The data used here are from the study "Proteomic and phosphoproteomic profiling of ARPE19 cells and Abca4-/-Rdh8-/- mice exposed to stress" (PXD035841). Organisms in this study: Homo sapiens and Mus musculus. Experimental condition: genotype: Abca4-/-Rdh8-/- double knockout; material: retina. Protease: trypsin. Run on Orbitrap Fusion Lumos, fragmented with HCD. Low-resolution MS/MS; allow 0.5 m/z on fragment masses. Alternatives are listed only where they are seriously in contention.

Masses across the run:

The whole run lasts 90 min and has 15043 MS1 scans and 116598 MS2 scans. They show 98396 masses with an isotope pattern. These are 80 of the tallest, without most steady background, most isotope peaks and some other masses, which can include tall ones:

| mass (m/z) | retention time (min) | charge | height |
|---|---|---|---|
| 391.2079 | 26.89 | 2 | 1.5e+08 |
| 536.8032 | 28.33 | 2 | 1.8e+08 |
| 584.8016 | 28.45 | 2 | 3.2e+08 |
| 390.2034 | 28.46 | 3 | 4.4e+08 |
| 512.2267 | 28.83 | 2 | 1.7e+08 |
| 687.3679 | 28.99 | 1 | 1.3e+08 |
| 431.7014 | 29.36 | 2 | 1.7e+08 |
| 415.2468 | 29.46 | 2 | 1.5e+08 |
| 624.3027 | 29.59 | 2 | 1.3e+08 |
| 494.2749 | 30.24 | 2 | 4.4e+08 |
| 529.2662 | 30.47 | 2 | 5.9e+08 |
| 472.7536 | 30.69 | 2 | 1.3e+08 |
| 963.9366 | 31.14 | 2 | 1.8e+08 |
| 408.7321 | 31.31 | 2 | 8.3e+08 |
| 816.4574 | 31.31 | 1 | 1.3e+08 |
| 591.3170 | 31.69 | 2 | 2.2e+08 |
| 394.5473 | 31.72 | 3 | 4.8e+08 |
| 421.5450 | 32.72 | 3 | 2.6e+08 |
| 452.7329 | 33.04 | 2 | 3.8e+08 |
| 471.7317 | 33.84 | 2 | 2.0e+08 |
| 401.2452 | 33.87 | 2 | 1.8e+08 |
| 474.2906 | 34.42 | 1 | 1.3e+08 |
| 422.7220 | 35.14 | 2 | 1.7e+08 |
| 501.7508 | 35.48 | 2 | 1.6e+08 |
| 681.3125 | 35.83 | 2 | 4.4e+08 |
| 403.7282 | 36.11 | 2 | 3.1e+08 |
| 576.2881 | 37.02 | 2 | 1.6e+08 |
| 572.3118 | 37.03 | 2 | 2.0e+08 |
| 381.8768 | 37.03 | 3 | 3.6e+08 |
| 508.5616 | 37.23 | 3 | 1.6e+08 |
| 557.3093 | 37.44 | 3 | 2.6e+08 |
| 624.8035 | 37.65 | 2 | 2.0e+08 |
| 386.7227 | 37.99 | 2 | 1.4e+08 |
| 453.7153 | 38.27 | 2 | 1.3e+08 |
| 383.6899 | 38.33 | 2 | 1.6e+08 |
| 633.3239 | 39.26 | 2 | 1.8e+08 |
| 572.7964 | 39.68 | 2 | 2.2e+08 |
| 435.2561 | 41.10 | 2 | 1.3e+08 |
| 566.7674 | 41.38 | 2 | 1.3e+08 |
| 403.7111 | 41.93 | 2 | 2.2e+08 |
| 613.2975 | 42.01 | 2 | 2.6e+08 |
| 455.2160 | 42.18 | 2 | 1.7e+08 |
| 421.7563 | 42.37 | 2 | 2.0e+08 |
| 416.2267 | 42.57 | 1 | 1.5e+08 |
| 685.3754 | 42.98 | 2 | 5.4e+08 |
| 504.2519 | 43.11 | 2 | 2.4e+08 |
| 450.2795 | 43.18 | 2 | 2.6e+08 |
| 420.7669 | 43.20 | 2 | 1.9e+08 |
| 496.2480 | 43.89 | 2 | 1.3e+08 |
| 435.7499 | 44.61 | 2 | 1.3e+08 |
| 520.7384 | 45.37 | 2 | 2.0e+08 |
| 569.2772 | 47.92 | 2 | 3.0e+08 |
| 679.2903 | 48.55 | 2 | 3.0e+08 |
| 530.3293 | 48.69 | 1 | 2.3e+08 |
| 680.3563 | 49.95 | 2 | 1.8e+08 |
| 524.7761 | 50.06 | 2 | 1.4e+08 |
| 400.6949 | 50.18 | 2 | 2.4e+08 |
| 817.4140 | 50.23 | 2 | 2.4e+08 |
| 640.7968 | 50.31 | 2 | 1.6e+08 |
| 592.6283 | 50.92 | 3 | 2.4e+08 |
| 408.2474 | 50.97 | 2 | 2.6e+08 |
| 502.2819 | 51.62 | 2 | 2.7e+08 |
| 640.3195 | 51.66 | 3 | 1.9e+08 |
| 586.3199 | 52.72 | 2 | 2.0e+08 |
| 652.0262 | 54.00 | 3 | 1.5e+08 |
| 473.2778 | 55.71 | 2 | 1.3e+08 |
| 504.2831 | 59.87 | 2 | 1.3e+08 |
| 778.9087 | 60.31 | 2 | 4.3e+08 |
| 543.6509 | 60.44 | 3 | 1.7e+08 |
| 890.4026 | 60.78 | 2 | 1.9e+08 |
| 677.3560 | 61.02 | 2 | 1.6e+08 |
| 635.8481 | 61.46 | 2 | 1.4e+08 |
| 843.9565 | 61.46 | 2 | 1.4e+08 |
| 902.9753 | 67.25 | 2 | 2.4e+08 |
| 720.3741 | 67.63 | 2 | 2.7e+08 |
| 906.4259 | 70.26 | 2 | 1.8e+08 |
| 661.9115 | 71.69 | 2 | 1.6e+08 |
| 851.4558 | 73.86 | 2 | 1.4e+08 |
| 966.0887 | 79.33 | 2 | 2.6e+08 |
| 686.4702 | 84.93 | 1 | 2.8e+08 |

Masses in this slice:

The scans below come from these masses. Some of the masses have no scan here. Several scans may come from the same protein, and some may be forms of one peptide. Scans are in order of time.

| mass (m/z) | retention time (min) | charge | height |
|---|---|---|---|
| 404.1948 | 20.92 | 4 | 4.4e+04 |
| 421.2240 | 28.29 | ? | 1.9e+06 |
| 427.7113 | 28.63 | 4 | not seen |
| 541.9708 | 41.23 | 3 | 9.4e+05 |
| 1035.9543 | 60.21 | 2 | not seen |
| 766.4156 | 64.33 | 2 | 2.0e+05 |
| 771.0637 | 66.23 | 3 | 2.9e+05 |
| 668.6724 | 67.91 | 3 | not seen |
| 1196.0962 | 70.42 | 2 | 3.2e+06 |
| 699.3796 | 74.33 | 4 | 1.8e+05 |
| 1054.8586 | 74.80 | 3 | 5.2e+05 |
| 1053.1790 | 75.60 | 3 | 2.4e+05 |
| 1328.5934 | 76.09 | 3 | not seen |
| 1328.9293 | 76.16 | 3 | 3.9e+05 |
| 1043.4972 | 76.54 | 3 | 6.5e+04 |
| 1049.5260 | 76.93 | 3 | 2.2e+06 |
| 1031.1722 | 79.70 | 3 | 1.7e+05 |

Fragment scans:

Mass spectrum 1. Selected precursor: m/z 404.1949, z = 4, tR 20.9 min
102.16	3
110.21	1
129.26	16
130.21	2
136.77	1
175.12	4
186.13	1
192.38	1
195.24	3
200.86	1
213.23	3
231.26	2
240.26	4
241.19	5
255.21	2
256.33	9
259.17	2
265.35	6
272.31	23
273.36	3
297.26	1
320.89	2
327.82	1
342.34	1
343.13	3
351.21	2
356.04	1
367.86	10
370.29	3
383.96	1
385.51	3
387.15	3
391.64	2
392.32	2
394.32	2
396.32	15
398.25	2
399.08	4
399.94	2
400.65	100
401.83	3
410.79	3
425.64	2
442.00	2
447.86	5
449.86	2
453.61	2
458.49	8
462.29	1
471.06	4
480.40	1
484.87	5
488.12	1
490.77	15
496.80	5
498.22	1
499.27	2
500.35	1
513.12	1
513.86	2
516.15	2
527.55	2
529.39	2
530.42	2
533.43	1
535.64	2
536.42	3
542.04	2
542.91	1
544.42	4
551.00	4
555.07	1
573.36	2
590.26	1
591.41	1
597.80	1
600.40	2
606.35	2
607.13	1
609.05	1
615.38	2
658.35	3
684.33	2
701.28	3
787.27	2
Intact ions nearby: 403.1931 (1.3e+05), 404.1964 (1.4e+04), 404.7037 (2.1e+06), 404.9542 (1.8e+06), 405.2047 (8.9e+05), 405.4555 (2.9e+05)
Interpretation: TEAPESPC(+57.02)PTGSKPR (0.90)
Peaks accounted for:
y1 175.12
y2 272.31
y3 400.65
y5 544.42
b2 231.26
b6 615.38
b2-H2O 213.23
y3 isotope 401.83

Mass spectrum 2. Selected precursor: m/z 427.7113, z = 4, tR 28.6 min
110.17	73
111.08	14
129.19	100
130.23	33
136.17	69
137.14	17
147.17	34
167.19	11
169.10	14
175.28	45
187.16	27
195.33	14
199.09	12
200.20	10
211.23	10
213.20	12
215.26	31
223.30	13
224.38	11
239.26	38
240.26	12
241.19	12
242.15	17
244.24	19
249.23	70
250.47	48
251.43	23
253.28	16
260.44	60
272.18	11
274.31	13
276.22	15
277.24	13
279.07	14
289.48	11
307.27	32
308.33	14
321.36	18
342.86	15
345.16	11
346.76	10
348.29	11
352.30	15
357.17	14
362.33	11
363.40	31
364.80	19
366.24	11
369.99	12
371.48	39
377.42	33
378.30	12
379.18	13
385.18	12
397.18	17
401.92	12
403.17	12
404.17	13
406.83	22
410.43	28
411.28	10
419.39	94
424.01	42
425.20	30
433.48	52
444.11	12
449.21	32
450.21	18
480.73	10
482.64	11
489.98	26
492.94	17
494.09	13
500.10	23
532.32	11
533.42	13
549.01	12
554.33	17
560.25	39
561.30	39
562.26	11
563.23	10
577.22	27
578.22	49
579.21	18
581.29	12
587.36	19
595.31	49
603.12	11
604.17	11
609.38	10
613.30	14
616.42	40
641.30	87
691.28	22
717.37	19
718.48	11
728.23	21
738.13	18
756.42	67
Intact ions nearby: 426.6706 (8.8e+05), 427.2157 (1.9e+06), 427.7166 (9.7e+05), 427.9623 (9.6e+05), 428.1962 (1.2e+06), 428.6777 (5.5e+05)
Interpretation: ADPSELAAPELEDPPR isolated at M+1 (0.85)
Peaks accounted for:
y1 175.28
y2 272.18
b2 187.16
b5 500.10
y5 or b6 613.30

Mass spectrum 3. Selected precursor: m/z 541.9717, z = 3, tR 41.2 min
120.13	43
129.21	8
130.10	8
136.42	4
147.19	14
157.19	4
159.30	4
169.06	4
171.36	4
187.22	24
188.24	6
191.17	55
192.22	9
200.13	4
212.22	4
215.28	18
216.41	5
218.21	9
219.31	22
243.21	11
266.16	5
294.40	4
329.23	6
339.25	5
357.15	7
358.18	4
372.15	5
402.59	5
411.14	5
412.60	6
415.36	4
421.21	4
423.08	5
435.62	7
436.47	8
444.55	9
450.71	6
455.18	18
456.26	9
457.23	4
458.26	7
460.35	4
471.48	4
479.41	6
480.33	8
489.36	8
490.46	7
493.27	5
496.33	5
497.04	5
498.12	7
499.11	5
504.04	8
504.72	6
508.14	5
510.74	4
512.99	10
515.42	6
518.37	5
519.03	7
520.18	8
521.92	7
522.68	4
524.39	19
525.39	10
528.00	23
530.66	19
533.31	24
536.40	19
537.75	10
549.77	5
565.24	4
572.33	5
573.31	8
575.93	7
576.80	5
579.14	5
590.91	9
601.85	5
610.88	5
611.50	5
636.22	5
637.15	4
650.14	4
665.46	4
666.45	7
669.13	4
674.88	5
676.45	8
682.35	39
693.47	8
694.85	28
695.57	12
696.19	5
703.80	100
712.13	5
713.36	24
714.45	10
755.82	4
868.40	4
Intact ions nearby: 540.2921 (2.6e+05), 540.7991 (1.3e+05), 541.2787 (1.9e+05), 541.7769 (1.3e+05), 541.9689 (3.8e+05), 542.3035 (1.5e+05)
Interpretation: AFGQAK(+43.01)HQPTAIIAK (0.80)
Peaks accounted for:
y1 147.19
y2 218.21
y5 515.42
y7 713.36
b2 219.31
b11++ 590.91
y1-H2O 129.21
a2 191.17
y4 or y12-H2O+++ 444.55
y13++ or b13++ 703.80
precursor-H2O+++ 536.40
immonium F 120.13
y7 isotope 714.45

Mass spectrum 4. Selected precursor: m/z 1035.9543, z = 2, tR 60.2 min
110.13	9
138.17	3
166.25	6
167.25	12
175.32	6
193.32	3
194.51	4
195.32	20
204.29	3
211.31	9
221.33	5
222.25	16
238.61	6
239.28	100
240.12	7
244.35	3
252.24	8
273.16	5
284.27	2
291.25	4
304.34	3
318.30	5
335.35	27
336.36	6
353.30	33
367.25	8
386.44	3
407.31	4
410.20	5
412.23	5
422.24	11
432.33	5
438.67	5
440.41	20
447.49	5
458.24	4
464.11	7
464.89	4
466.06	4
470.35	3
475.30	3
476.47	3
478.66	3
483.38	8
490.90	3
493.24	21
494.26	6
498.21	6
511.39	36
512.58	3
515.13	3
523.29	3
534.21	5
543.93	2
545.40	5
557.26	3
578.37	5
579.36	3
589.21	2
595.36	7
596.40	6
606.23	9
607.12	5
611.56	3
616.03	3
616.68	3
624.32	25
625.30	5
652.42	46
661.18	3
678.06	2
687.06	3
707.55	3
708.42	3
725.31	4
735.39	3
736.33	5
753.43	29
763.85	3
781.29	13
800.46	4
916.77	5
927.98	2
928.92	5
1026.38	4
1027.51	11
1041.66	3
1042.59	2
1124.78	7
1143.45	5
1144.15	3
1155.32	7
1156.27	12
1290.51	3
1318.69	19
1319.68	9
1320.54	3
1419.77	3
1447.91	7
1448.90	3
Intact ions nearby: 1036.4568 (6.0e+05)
Interpretation: THNSALEYNIFEGMEC(+57.02)R (0.99)
Peaks accounted for:
y1 175.32
y4 595.36
y5 652.42
y6 781.29
y8 1041.66
y10 1318.69
b2 239.28
b3 353.30
b4 440.41
b5 511.39
b6 624.32
b7 753.43
b12 1419.77
y2-NH3 318.30
b2-H2O 221.33
b2-NH3 222.25
b4-H2O 422.24
b5-H2O 493.24
b6-H2O 606.23
b7-H2O 735.39
b7-NH3 736.33
a2 211.31
a5 483.38
y2 or b3-H2O 335.35
immonium H 110.13
b5 isotope 512.58
b6-H2O isotope 607.12
b6 isotope 625.30
y10 isotope 1319.68

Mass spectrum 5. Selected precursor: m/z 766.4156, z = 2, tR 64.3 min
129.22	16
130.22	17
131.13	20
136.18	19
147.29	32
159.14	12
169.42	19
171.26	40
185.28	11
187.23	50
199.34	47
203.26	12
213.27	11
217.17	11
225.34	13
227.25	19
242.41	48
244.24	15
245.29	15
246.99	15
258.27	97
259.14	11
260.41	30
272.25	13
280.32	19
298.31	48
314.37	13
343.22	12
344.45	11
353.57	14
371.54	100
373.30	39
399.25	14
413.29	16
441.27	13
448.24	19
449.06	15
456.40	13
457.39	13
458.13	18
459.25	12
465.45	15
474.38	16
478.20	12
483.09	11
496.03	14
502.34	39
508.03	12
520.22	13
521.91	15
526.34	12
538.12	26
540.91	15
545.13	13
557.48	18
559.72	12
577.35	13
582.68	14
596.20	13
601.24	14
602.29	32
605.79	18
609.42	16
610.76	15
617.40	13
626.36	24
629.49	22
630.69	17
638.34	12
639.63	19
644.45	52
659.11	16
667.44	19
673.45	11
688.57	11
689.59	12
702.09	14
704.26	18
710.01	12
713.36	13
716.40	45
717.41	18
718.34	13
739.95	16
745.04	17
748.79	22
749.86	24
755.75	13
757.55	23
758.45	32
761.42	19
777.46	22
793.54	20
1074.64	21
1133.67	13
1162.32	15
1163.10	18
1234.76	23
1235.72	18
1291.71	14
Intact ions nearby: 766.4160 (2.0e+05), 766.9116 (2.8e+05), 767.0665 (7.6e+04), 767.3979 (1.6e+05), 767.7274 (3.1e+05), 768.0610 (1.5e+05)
Interpretation: TPVTNLESLESTLK (0.99)
Peaks accounted for:
y1 147.29
y2 260.41
y4 448.24
y5 577.35
y7 777.46
y10 1133.67
y11 1234.76
b2 199.34
b3 298.31
b4 399.25
b6 626.36
y1-H2O 129.22
y1-NH3 130.22
y2-H2O 242.41
y6-NH3 673.45
b3-H2O 280.32
b6-NH3 609.42
a2 171.26
precursor-H2O++ 757.55
y11 isotope 1235.72

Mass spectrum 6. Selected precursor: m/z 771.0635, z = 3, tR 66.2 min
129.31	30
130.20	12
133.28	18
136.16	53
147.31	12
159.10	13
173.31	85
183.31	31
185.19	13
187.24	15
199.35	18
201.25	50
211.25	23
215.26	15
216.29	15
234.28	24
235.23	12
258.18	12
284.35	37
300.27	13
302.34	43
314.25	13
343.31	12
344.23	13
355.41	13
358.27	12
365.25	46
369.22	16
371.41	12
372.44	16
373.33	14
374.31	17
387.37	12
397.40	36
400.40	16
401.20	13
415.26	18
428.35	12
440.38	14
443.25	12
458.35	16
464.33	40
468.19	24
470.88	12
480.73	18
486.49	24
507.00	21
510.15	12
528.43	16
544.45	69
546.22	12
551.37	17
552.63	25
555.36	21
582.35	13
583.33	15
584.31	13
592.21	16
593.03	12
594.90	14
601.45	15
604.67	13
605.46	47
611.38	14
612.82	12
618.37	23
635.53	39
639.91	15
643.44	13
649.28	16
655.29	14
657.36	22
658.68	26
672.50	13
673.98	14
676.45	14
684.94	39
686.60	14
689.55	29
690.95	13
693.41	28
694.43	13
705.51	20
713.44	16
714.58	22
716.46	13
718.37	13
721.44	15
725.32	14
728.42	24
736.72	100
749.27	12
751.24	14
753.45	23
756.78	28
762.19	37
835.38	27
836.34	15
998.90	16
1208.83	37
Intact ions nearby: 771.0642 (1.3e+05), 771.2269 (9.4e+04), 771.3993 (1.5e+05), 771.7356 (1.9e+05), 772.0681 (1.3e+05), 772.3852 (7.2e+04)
Interpretation: SITIANQTNC(+57.02)PLYVTK(+43.01)VMSK (0.90)
Peaks accounted for:
y1 147.31
y2 234.28
y3 365.25
y4 464.33
y5 635.53
y6 736.72
y10 1208.83
y11++ 684.94
b2 201.25
b3 302.34
b5 486.49
b7 728.42
b10++ 552.63
b12++ 657.36
b3-H2O 284.35
b4-H2O 397.40
a2 173.31
a4 387.37
y3++ or b2-H2O 183.31
immonium Y 136.16

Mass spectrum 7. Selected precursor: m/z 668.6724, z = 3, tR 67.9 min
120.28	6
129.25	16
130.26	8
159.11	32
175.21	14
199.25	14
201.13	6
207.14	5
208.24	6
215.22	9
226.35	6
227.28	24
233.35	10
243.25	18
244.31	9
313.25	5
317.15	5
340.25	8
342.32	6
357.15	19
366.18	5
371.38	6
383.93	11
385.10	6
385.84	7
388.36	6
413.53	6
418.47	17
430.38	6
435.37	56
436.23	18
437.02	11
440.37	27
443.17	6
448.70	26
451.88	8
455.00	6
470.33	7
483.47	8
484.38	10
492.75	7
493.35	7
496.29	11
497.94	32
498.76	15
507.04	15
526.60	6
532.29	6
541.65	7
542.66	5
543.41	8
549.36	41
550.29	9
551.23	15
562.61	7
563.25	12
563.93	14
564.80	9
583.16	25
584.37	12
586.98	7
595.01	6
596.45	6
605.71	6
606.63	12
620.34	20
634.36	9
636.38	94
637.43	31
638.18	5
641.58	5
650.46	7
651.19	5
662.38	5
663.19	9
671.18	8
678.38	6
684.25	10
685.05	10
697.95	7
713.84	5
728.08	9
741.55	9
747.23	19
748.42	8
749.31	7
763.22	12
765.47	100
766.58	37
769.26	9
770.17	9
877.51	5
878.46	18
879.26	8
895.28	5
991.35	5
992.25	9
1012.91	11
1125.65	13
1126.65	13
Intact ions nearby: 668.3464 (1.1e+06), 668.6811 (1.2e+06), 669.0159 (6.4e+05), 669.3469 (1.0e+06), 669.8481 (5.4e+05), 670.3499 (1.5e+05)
Interpretation: KDPELWGSVLLESNPYR isolated at M+1 (0.35); or KDPELWGSVLLESN(+0.98)PYR (0.10)
The 1 Da shift has two readings: isotope or deamidation.
Peaks accounted for (first sequence):
y1 175.21
y3 435.37
y4 549.36
y5 636.38
y6 765.47
y7 878.46
y8++ 496.29
b4 470.33
b9++ 507.04
b10 1125.65
b10++ 563.25
b13++ 728.08
y4-NH3 532.29
b9-H2O++ 497.94
a3 313.25
immonium W 159.11
y3 isotope 436.23
y4 isotope 550.29
y5 isotope 637.43
y6 isotope 766.58

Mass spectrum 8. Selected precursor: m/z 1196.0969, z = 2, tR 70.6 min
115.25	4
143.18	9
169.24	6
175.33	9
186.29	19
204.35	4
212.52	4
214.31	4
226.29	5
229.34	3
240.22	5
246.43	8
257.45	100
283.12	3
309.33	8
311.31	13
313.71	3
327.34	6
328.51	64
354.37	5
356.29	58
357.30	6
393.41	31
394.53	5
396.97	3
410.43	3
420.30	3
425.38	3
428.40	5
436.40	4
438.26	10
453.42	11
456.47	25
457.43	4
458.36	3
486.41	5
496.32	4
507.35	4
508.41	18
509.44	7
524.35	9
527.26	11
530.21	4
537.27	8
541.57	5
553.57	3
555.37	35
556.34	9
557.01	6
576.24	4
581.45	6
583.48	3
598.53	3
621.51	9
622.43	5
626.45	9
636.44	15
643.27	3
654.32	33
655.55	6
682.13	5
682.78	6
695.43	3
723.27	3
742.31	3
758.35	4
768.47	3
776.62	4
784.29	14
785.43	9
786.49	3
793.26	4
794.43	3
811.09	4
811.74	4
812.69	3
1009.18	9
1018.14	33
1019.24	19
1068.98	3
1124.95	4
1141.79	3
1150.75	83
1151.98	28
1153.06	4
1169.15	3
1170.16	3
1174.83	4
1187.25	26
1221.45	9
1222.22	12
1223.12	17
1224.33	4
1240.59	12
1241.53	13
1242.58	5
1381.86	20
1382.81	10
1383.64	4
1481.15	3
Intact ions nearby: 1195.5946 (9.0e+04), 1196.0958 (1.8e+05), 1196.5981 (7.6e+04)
Interpretation: AKVPADTEVVC(+57.02)APPTAYIDFAR (0.99)
Peaks accounted for:
y1 175.33
y2 246.43
y3 393.41
y4 508.41
y5 621.51
y6 784.29
y10 1150.75
y12 1381.86
b12 1241.53
y2-NH3 229.34
precursor-H2O++ 1187.25
y3 isotope 394.53
y4 isotope 509.44
y5 isotope 622.43
b12 isotope 1242.58
y12 isotope 1382.81

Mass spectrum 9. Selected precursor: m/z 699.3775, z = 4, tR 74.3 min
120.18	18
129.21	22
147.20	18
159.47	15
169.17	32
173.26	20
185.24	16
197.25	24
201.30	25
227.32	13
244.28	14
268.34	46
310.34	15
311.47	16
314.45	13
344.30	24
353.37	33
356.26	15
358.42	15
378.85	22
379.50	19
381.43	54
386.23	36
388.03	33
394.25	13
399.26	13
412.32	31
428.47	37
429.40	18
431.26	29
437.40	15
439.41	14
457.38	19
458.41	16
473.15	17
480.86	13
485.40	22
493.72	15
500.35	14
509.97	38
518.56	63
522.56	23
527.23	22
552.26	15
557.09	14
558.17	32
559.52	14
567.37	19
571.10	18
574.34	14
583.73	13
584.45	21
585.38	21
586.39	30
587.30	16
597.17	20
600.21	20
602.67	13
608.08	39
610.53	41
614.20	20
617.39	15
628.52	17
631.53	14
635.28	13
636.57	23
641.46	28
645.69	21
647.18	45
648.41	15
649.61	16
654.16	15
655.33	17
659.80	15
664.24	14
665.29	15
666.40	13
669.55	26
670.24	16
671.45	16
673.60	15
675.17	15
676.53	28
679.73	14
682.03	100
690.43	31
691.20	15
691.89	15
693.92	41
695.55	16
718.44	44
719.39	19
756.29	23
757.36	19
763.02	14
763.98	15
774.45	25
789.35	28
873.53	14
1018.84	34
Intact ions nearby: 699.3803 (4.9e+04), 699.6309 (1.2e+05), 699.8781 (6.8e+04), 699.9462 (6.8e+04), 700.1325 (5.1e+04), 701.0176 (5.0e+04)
Interpretation: SKDDQVTVIGAGVTLHEALAAAESLK(+43.01)K (0.65); or SKDDQVTVIGAGVTLHEALAAAESLKK(+43.01) (0.20)
These differ only in where the modification sits.
Peaks accounted for (first sequence):
y1 147.20
y3 431.26
y4 518.56
y5 647.18
y6 718.44
y7 789.35
y14++ 763.02
b5 574.34
b7 774.45
b7++ 388.03
b8 873.53
b8++ 437.40
b11++ 558.17
b12++ 586.39
b18+++ 608.08
b7-H2O 756.29
y6 isotope 719.39

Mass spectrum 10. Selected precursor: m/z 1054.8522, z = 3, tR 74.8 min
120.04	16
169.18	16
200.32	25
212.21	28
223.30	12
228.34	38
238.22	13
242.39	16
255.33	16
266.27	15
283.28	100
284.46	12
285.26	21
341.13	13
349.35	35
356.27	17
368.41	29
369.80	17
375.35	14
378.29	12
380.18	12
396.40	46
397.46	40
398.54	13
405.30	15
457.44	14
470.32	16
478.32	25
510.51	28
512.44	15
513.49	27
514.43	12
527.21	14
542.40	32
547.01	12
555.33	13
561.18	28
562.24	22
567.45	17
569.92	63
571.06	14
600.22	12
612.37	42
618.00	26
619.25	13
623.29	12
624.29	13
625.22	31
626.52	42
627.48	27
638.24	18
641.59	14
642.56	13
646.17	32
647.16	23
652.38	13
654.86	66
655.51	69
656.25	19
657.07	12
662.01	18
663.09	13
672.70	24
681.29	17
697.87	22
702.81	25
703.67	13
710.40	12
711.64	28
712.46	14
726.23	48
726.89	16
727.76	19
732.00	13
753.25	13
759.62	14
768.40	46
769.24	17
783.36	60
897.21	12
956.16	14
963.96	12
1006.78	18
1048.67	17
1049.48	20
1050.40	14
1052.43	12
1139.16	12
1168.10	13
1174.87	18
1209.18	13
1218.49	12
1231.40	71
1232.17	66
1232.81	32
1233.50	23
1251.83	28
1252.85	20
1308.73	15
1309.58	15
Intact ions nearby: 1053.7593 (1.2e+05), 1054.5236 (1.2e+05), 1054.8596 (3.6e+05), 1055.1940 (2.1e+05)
Interpretation: FQEHLQLQNLGINPAN(+0.98)IGFSTLTM(+15.99)ESDK (0.50); or FQEHLQLQNLGINPANIGFSTLTM(+15.99)ESDK isolated at M+1 (0.35); or FQEHLQLQNLGIN(+0.98)PANIGFSTLTM(+15.99)ESDK (0.10)
Peaks accounted for (first sequence):
y3 349.35
y4 478.32
y5 625.22
y6 726.23
y11 1231.40
b3 405.30
b4 542.40
b6 783.36
b9++ 569.92
b10++ 626.52
b11 1308.73
b11++ 654.86
b12++ 711.64
b13++ 768.40
b5-NH3 638.24
immonium F 120.04
b11 isotope 1309.58

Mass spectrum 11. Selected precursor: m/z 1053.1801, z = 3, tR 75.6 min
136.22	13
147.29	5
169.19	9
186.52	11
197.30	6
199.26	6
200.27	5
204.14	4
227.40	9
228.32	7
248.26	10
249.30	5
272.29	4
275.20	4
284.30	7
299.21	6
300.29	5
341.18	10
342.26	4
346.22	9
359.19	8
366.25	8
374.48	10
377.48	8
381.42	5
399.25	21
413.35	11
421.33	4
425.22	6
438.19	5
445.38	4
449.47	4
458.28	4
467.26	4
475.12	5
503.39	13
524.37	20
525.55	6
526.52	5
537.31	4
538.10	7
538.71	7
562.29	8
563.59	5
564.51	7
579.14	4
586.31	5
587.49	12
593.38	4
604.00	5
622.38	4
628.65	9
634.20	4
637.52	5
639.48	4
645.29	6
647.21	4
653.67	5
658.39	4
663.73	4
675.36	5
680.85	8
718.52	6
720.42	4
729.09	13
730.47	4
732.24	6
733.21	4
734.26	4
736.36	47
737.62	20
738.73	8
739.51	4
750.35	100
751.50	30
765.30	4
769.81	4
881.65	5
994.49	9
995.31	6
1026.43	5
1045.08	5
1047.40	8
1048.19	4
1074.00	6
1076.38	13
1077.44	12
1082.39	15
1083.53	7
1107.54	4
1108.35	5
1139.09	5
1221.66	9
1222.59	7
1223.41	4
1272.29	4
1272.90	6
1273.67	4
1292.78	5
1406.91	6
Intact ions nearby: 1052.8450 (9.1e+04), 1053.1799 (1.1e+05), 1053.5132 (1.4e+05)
Interpretation: VVLHDGDPNEPVSDYINANIIMPEFETK isolated at M+1 (0.55); or VVLHDGDPN(+0.98)EPVSDYINANIIMPEFETK (0.20); or VVLHDGDPNEPVSDYIN(+0.98)ANIIMPEFETK (0.05)
Peaks accounted for (first sequence):
y2 248.26
y4 524.37
y6 750.35
y8 994.49
y9 1107.54
y10 1221.66
y11 1292.78
b2 199.26
b7 736.36
b10 1076.38
b11++ 587.49
b20++ 1082.39
y3-H2O 359.19
b14-H2O++ 729.09
a3 284.30
immonium Y 136.22
y4 isotope 525.55
y6 isotope 751.50
y8 isotope 995.31
y10 isotope 1222.59

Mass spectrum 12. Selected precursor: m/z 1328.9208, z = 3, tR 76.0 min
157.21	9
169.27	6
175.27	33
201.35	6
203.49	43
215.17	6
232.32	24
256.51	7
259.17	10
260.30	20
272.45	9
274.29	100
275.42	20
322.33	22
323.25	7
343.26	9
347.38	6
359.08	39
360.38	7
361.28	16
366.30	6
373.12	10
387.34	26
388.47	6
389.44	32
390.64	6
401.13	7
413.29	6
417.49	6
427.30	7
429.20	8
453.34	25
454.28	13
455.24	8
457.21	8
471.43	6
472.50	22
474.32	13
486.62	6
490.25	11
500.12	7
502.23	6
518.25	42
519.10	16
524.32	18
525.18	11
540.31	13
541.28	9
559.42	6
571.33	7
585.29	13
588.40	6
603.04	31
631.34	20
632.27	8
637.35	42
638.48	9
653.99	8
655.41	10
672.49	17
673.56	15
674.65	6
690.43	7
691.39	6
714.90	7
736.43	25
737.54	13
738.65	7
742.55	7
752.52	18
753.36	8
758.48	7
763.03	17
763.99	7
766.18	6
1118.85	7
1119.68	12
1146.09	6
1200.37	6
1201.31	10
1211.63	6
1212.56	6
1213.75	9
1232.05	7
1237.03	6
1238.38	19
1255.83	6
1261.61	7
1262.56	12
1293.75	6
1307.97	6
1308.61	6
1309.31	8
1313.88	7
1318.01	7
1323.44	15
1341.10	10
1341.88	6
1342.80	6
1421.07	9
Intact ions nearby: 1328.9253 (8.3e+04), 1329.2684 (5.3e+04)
Interpretation: MAAISESNINLC(+57.02)GSHC(+57.02)GVSIGEDGPSQ(+0.98)M(+15.99)ALEDLAMFR (0.80); or MAAISESNIN(+0.98)LC(+57.02)GSHC(+57.02)GVSIGEDGPSQM(+15.99)ALEDLAMFR (0.05)
These differ only in where the modification sits.
Peaks accounted for (first sequence):
y1 175.27
y2 322.33
y3 453.34
y4 524.32
y5 637.35
y6 752.52
y10 1212.56
y12++ 714.90
y25++ 1341.10
y26++ 1421.07
y34+++ 1238.38
b3 274.29
b4 387.34
b5 474.32
b7 690.43
y1-H2O 157.21
b6-H2O 585.29
b4 isotope 388.47
y5 isotope 638.48
y6 isotope 753.36

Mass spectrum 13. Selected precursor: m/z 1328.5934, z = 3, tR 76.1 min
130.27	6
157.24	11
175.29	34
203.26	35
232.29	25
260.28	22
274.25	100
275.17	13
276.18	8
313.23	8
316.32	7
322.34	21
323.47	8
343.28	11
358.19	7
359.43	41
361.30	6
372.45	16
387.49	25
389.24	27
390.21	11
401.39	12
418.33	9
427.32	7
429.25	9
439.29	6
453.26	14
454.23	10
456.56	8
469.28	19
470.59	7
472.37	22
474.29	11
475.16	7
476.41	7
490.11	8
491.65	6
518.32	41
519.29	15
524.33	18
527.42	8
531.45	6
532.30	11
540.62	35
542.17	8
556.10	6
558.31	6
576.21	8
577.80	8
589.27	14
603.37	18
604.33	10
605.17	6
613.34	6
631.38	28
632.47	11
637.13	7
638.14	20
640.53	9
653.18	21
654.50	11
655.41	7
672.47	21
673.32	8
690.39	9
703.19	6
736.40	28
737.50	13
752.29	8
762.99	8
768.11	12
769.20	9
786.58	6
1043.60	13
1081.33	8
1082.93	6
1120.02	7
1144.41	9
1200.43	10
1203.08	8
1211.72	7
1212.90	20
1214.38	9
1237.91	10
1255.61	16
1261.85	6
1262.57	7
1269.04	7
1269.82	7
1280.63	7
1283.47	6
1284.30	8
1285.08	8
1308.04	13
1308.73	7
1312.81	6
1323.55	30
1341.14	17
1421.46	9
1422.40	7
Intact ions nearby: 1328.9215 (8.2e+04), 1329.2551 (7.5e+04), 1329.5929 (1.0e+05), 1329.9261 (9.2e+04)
Interpretation: MAAISESNINLC(+57.02)GSHC(+57.02)GVSIGEDGPSQMALEDLAM(+15.99)FR (0.60); or MAAISESNINLC(+57.02)GSHC(+57.02)GVSIGEDGPSQM(+15.99)ALEDLAMFR (0.35)
These differ only in where the modification sits.
Peaks accounted for (first sequence):
y1 175.29
y2 322.34
y3 469.28
y4 540.62
y10 1212.90
y13++ 762.99
y22++ 1200.43
y23++ 1269.04
y34+++ 1237.91
b2 203.26
b3 274.25
b4 387.49
b5 474.29
b6 603.37
b7 690.39
y1-H2O 157.24
b7-H2O 672.47
b8-H2O 786.58
a4 359.43
b7-H2O isotope 673.32

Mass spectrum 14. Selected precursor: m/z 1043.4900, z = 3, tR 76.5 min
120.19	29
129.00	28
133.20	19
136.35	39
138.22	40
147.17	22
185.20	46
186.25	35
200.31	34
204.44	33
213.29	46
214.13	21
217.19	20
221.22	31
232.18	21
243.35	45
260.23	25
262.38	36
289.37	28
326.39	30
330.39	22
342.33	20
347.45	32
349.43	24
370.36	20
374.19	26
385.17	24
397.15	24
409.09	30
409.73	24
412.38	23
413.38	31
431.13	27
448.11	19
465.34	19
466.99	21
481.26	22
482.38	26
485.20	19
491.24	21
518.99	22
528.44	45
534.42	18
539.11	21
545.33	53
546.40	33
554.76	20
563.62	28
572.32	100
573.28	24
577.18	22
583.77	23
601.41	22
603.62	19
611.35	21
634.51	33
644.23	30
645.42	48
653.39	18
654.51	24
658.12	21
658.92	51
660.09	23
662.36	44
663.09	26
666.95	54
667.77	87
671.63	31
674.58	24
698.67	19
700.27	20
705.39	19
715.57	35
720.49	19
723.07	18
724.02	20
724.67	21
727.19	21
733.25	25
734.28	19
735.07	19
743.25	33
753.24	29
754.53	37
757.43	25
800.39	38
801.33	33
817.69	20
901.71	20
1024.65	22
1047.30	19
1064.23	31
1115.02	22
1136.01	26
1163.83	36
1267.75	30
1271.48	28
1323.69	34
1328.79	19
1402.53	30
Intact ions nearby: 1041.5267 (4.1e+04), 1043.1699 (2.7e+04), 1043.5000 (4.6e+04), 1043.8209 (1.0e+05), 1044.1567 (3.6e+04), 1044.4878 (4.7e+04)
Interpretation: QAFTDVATGSLGQGLGAAC(+57.02)GMAYTGK(+43.01)YFDK (0.90)
Peaks accounted for:
y1 147.17
y2 262.38
y4 572.32
y6 800.39
y11 1323.69
b6 662.36
b15++ 724.02
a7 705.39
immonium F 120.19
y4 isotope 573.28

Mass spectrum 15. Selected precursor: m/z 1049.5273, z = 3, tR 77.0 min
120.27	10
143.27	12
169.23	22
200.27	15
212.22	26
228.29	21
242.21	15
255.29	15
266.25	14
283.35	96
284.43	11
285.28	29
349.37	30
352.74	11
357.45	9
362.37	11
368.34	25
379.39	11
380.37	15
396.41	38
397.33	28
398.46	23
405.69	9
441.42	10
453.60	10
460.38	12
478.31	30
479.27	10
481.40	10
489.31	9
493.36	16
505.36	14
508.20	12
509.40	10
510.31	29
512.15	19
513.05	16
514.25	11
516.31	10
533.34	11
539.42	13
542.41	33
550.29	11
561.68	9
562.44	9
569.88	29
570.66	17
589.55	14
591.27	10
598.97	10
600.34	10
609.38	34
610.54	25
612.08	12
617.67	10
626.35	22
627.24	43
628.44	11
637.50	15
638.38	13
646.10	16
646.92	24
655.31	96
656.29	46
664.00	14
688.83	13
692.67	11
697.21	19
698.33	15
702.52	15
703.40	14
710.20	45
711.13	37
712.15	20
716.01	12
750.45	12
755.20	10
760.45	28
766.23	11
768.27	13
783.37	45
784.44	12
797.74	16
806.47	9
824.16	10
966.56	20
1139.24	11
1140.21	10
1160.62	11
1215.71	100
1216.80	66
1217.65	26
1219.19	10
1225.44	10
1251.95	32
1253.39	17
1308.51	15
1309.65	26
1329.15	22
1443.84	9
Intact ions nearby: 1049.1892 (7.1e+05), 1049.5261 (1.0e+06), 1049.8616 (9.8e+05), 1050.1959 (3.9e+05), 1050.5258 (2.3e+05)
Interpretation: FQEHLQLQNLGINPAN(+0.98)IGFSTLTMESDK (0.60); or FQEHLQLQNLGINPANIGFSTLTMESDK isolated at M+1 (0.25)
The 1 Da shift has two readings: isotope or deamidation.
Peaks accounted for (first sequence):
y3 349.37
y4 478.31
y5 609.38
y6 710.20
y11 1215.71
y13 1443.84
b4 542.41
b6 783.37
b9++ 569.88
b10 1251.95
b17++ 966.56
b22++ 1219.19
b5-H2O 637.50
b5 or b11++ 655.31
y15++ or y7-NH3 806.47
immonium F 120.27
y4 isotope 479.27
b6 isotope 784.44
y11 isotope 1216.80

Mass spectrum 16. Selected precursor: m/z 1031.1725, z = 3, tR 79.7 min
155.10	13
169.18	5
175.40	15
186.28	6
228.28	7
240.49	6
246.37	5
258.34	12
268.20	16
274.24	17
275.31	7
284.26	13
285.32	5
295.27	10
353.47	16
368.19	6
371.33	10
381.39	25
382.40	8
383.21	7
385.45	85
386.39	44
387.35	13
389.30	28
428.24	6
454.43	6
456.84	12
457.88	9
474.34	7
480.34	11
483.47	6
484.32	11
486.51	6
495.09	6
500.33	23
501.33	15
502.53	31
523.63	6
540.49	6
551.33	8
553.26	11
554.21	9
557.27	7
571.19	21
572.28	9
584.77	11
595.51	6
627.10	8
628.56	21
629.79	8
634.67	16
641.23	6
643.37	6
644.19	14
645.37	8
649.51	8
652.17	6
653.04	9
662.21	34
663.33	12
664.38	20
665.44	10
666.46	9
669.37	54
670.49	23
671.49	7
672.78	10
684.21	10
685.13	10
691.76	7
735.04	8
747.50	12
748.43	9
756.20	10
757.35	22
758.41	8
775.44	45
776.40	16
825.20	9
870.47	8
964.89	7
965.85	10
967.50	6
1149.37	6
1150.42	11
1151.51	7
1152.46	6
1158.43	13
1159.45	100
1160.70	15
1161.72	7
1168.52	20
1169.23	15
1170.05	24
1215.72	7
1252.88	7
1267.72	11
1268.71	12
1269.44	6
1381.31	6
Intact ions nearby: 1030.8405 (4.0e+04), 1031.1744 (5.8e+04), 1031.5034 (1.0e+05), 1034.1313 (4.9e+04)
Interpretation: DSEGLC(+57.02)IPC(+57.02)QPGEPGLLVGQINQQDPLR isolated at M+1 (0.85)
Peaks accounted for:
y1 175.40
y3 385.45
y4 500.33
y5 628.56
y7 870.47
y11 1267.72
y11++ 634.67
b4 389.30
b5 502.53
b6 662.21
b7 775.44
b10 1160.70
b22++ 1168.52
b4-H2O 371.33
b5-H2O 484.32
a7 or y13++ 747.50
b6 isotope 663.33
b10 isotope 1161.72

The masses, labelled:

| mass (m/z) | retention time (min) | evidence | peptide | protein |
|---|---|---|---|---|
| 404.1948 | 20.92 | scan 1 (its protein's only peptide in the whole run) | TEAPESPC(+57.02)PTGSKPR | TULP1 (rests on one peptide) |
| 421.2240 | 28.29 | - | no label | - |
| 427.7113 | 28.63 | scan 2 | ADPSELAAPELEDPPR isolated at M+1 | Micu3 |
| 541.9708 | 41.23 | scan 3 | AFGQAK(+43.01)HQPTAIIAK (uncertain) | Tkt, if the peptide is right |
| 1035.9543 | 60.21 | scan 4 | THNSALEYNIFEGMEC(+57.02)R | Dpysl2 |
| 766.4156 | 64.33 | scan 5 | TPVTNLESLESTLK | Rdh5 |
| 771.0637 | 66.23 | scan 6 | SITIANQTNC(+57.02)PLYVTK(+43.01)VMSK | Dpysl2 |
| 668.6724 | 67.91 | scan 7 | KDPELWGSVLLESNPYR isolated at M+1 (only a guess) | Cltc, if the peptide is right |
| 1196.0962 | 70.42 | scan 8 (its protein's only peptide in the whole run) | AKVPADTEVVC(+57.02)APPTAYIDFAR | TPI1 (rests on one peptide) |
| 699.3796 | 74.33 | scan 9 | SKDDQVTVIGAGVTLHEALAAAESLK(+43.01)K (site uncertain) | Tkt |
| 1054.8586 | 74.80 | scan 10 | FQEHLQLQNLGINPAN(+0.98)IGFSTLTM(+15.99)ESDK (modification uncertain) | Cltc |
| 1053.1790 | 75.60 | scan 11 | VVLHDGDPNEPVSDYINANIIMPEFETK isolated at M+1 (modification uncertain) | Ptpn11 |
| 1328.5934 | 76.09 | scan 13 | MAAISESNINLC(+57.02)GSHC(+57.02)GVSIGEDGPSQMALEDLAM(+15.99)FR (site uncertain) | Tkt |
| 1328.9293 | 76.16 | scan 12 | MAAISESNINLC(+57.02)GSHC(+57.02)GVSIGEDGPSQ(+0.98)M(+15.99)ALEDLAMFR (site uncertain) | Tkt |
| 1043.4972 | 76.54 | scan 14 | QAFTDVATGSLGQGLGAAC(+57.02)GMAYTGK(+43.01)YFDK | Tkt |
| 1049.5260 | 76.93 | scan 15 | FQEHLQLQNLGINPAN(+0.98)IGFSTLTMESDK (uncertain) | Cltc |
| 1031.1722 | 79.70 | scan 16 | DSEGLC(+57.02)IPC(+57.02)QPGEPGLLVGQINQQDPLR isolated at M+1 | Slc27a1 |

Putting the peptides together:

- Scans 4 and 6: 2 peptides of Dihydropyrimidinase-related protein 2 (Dpysl2, O08553). These scans cover residues 239-258 and 424-440 of its 572 residues.
- Scans 9, 12, 13 and 14: 3 peptides of Transketolase (Tkt, P40142). These scans cover residues 115-144, 402-438 and 498-524 of its 623 residues. Scan 3 may belong here too.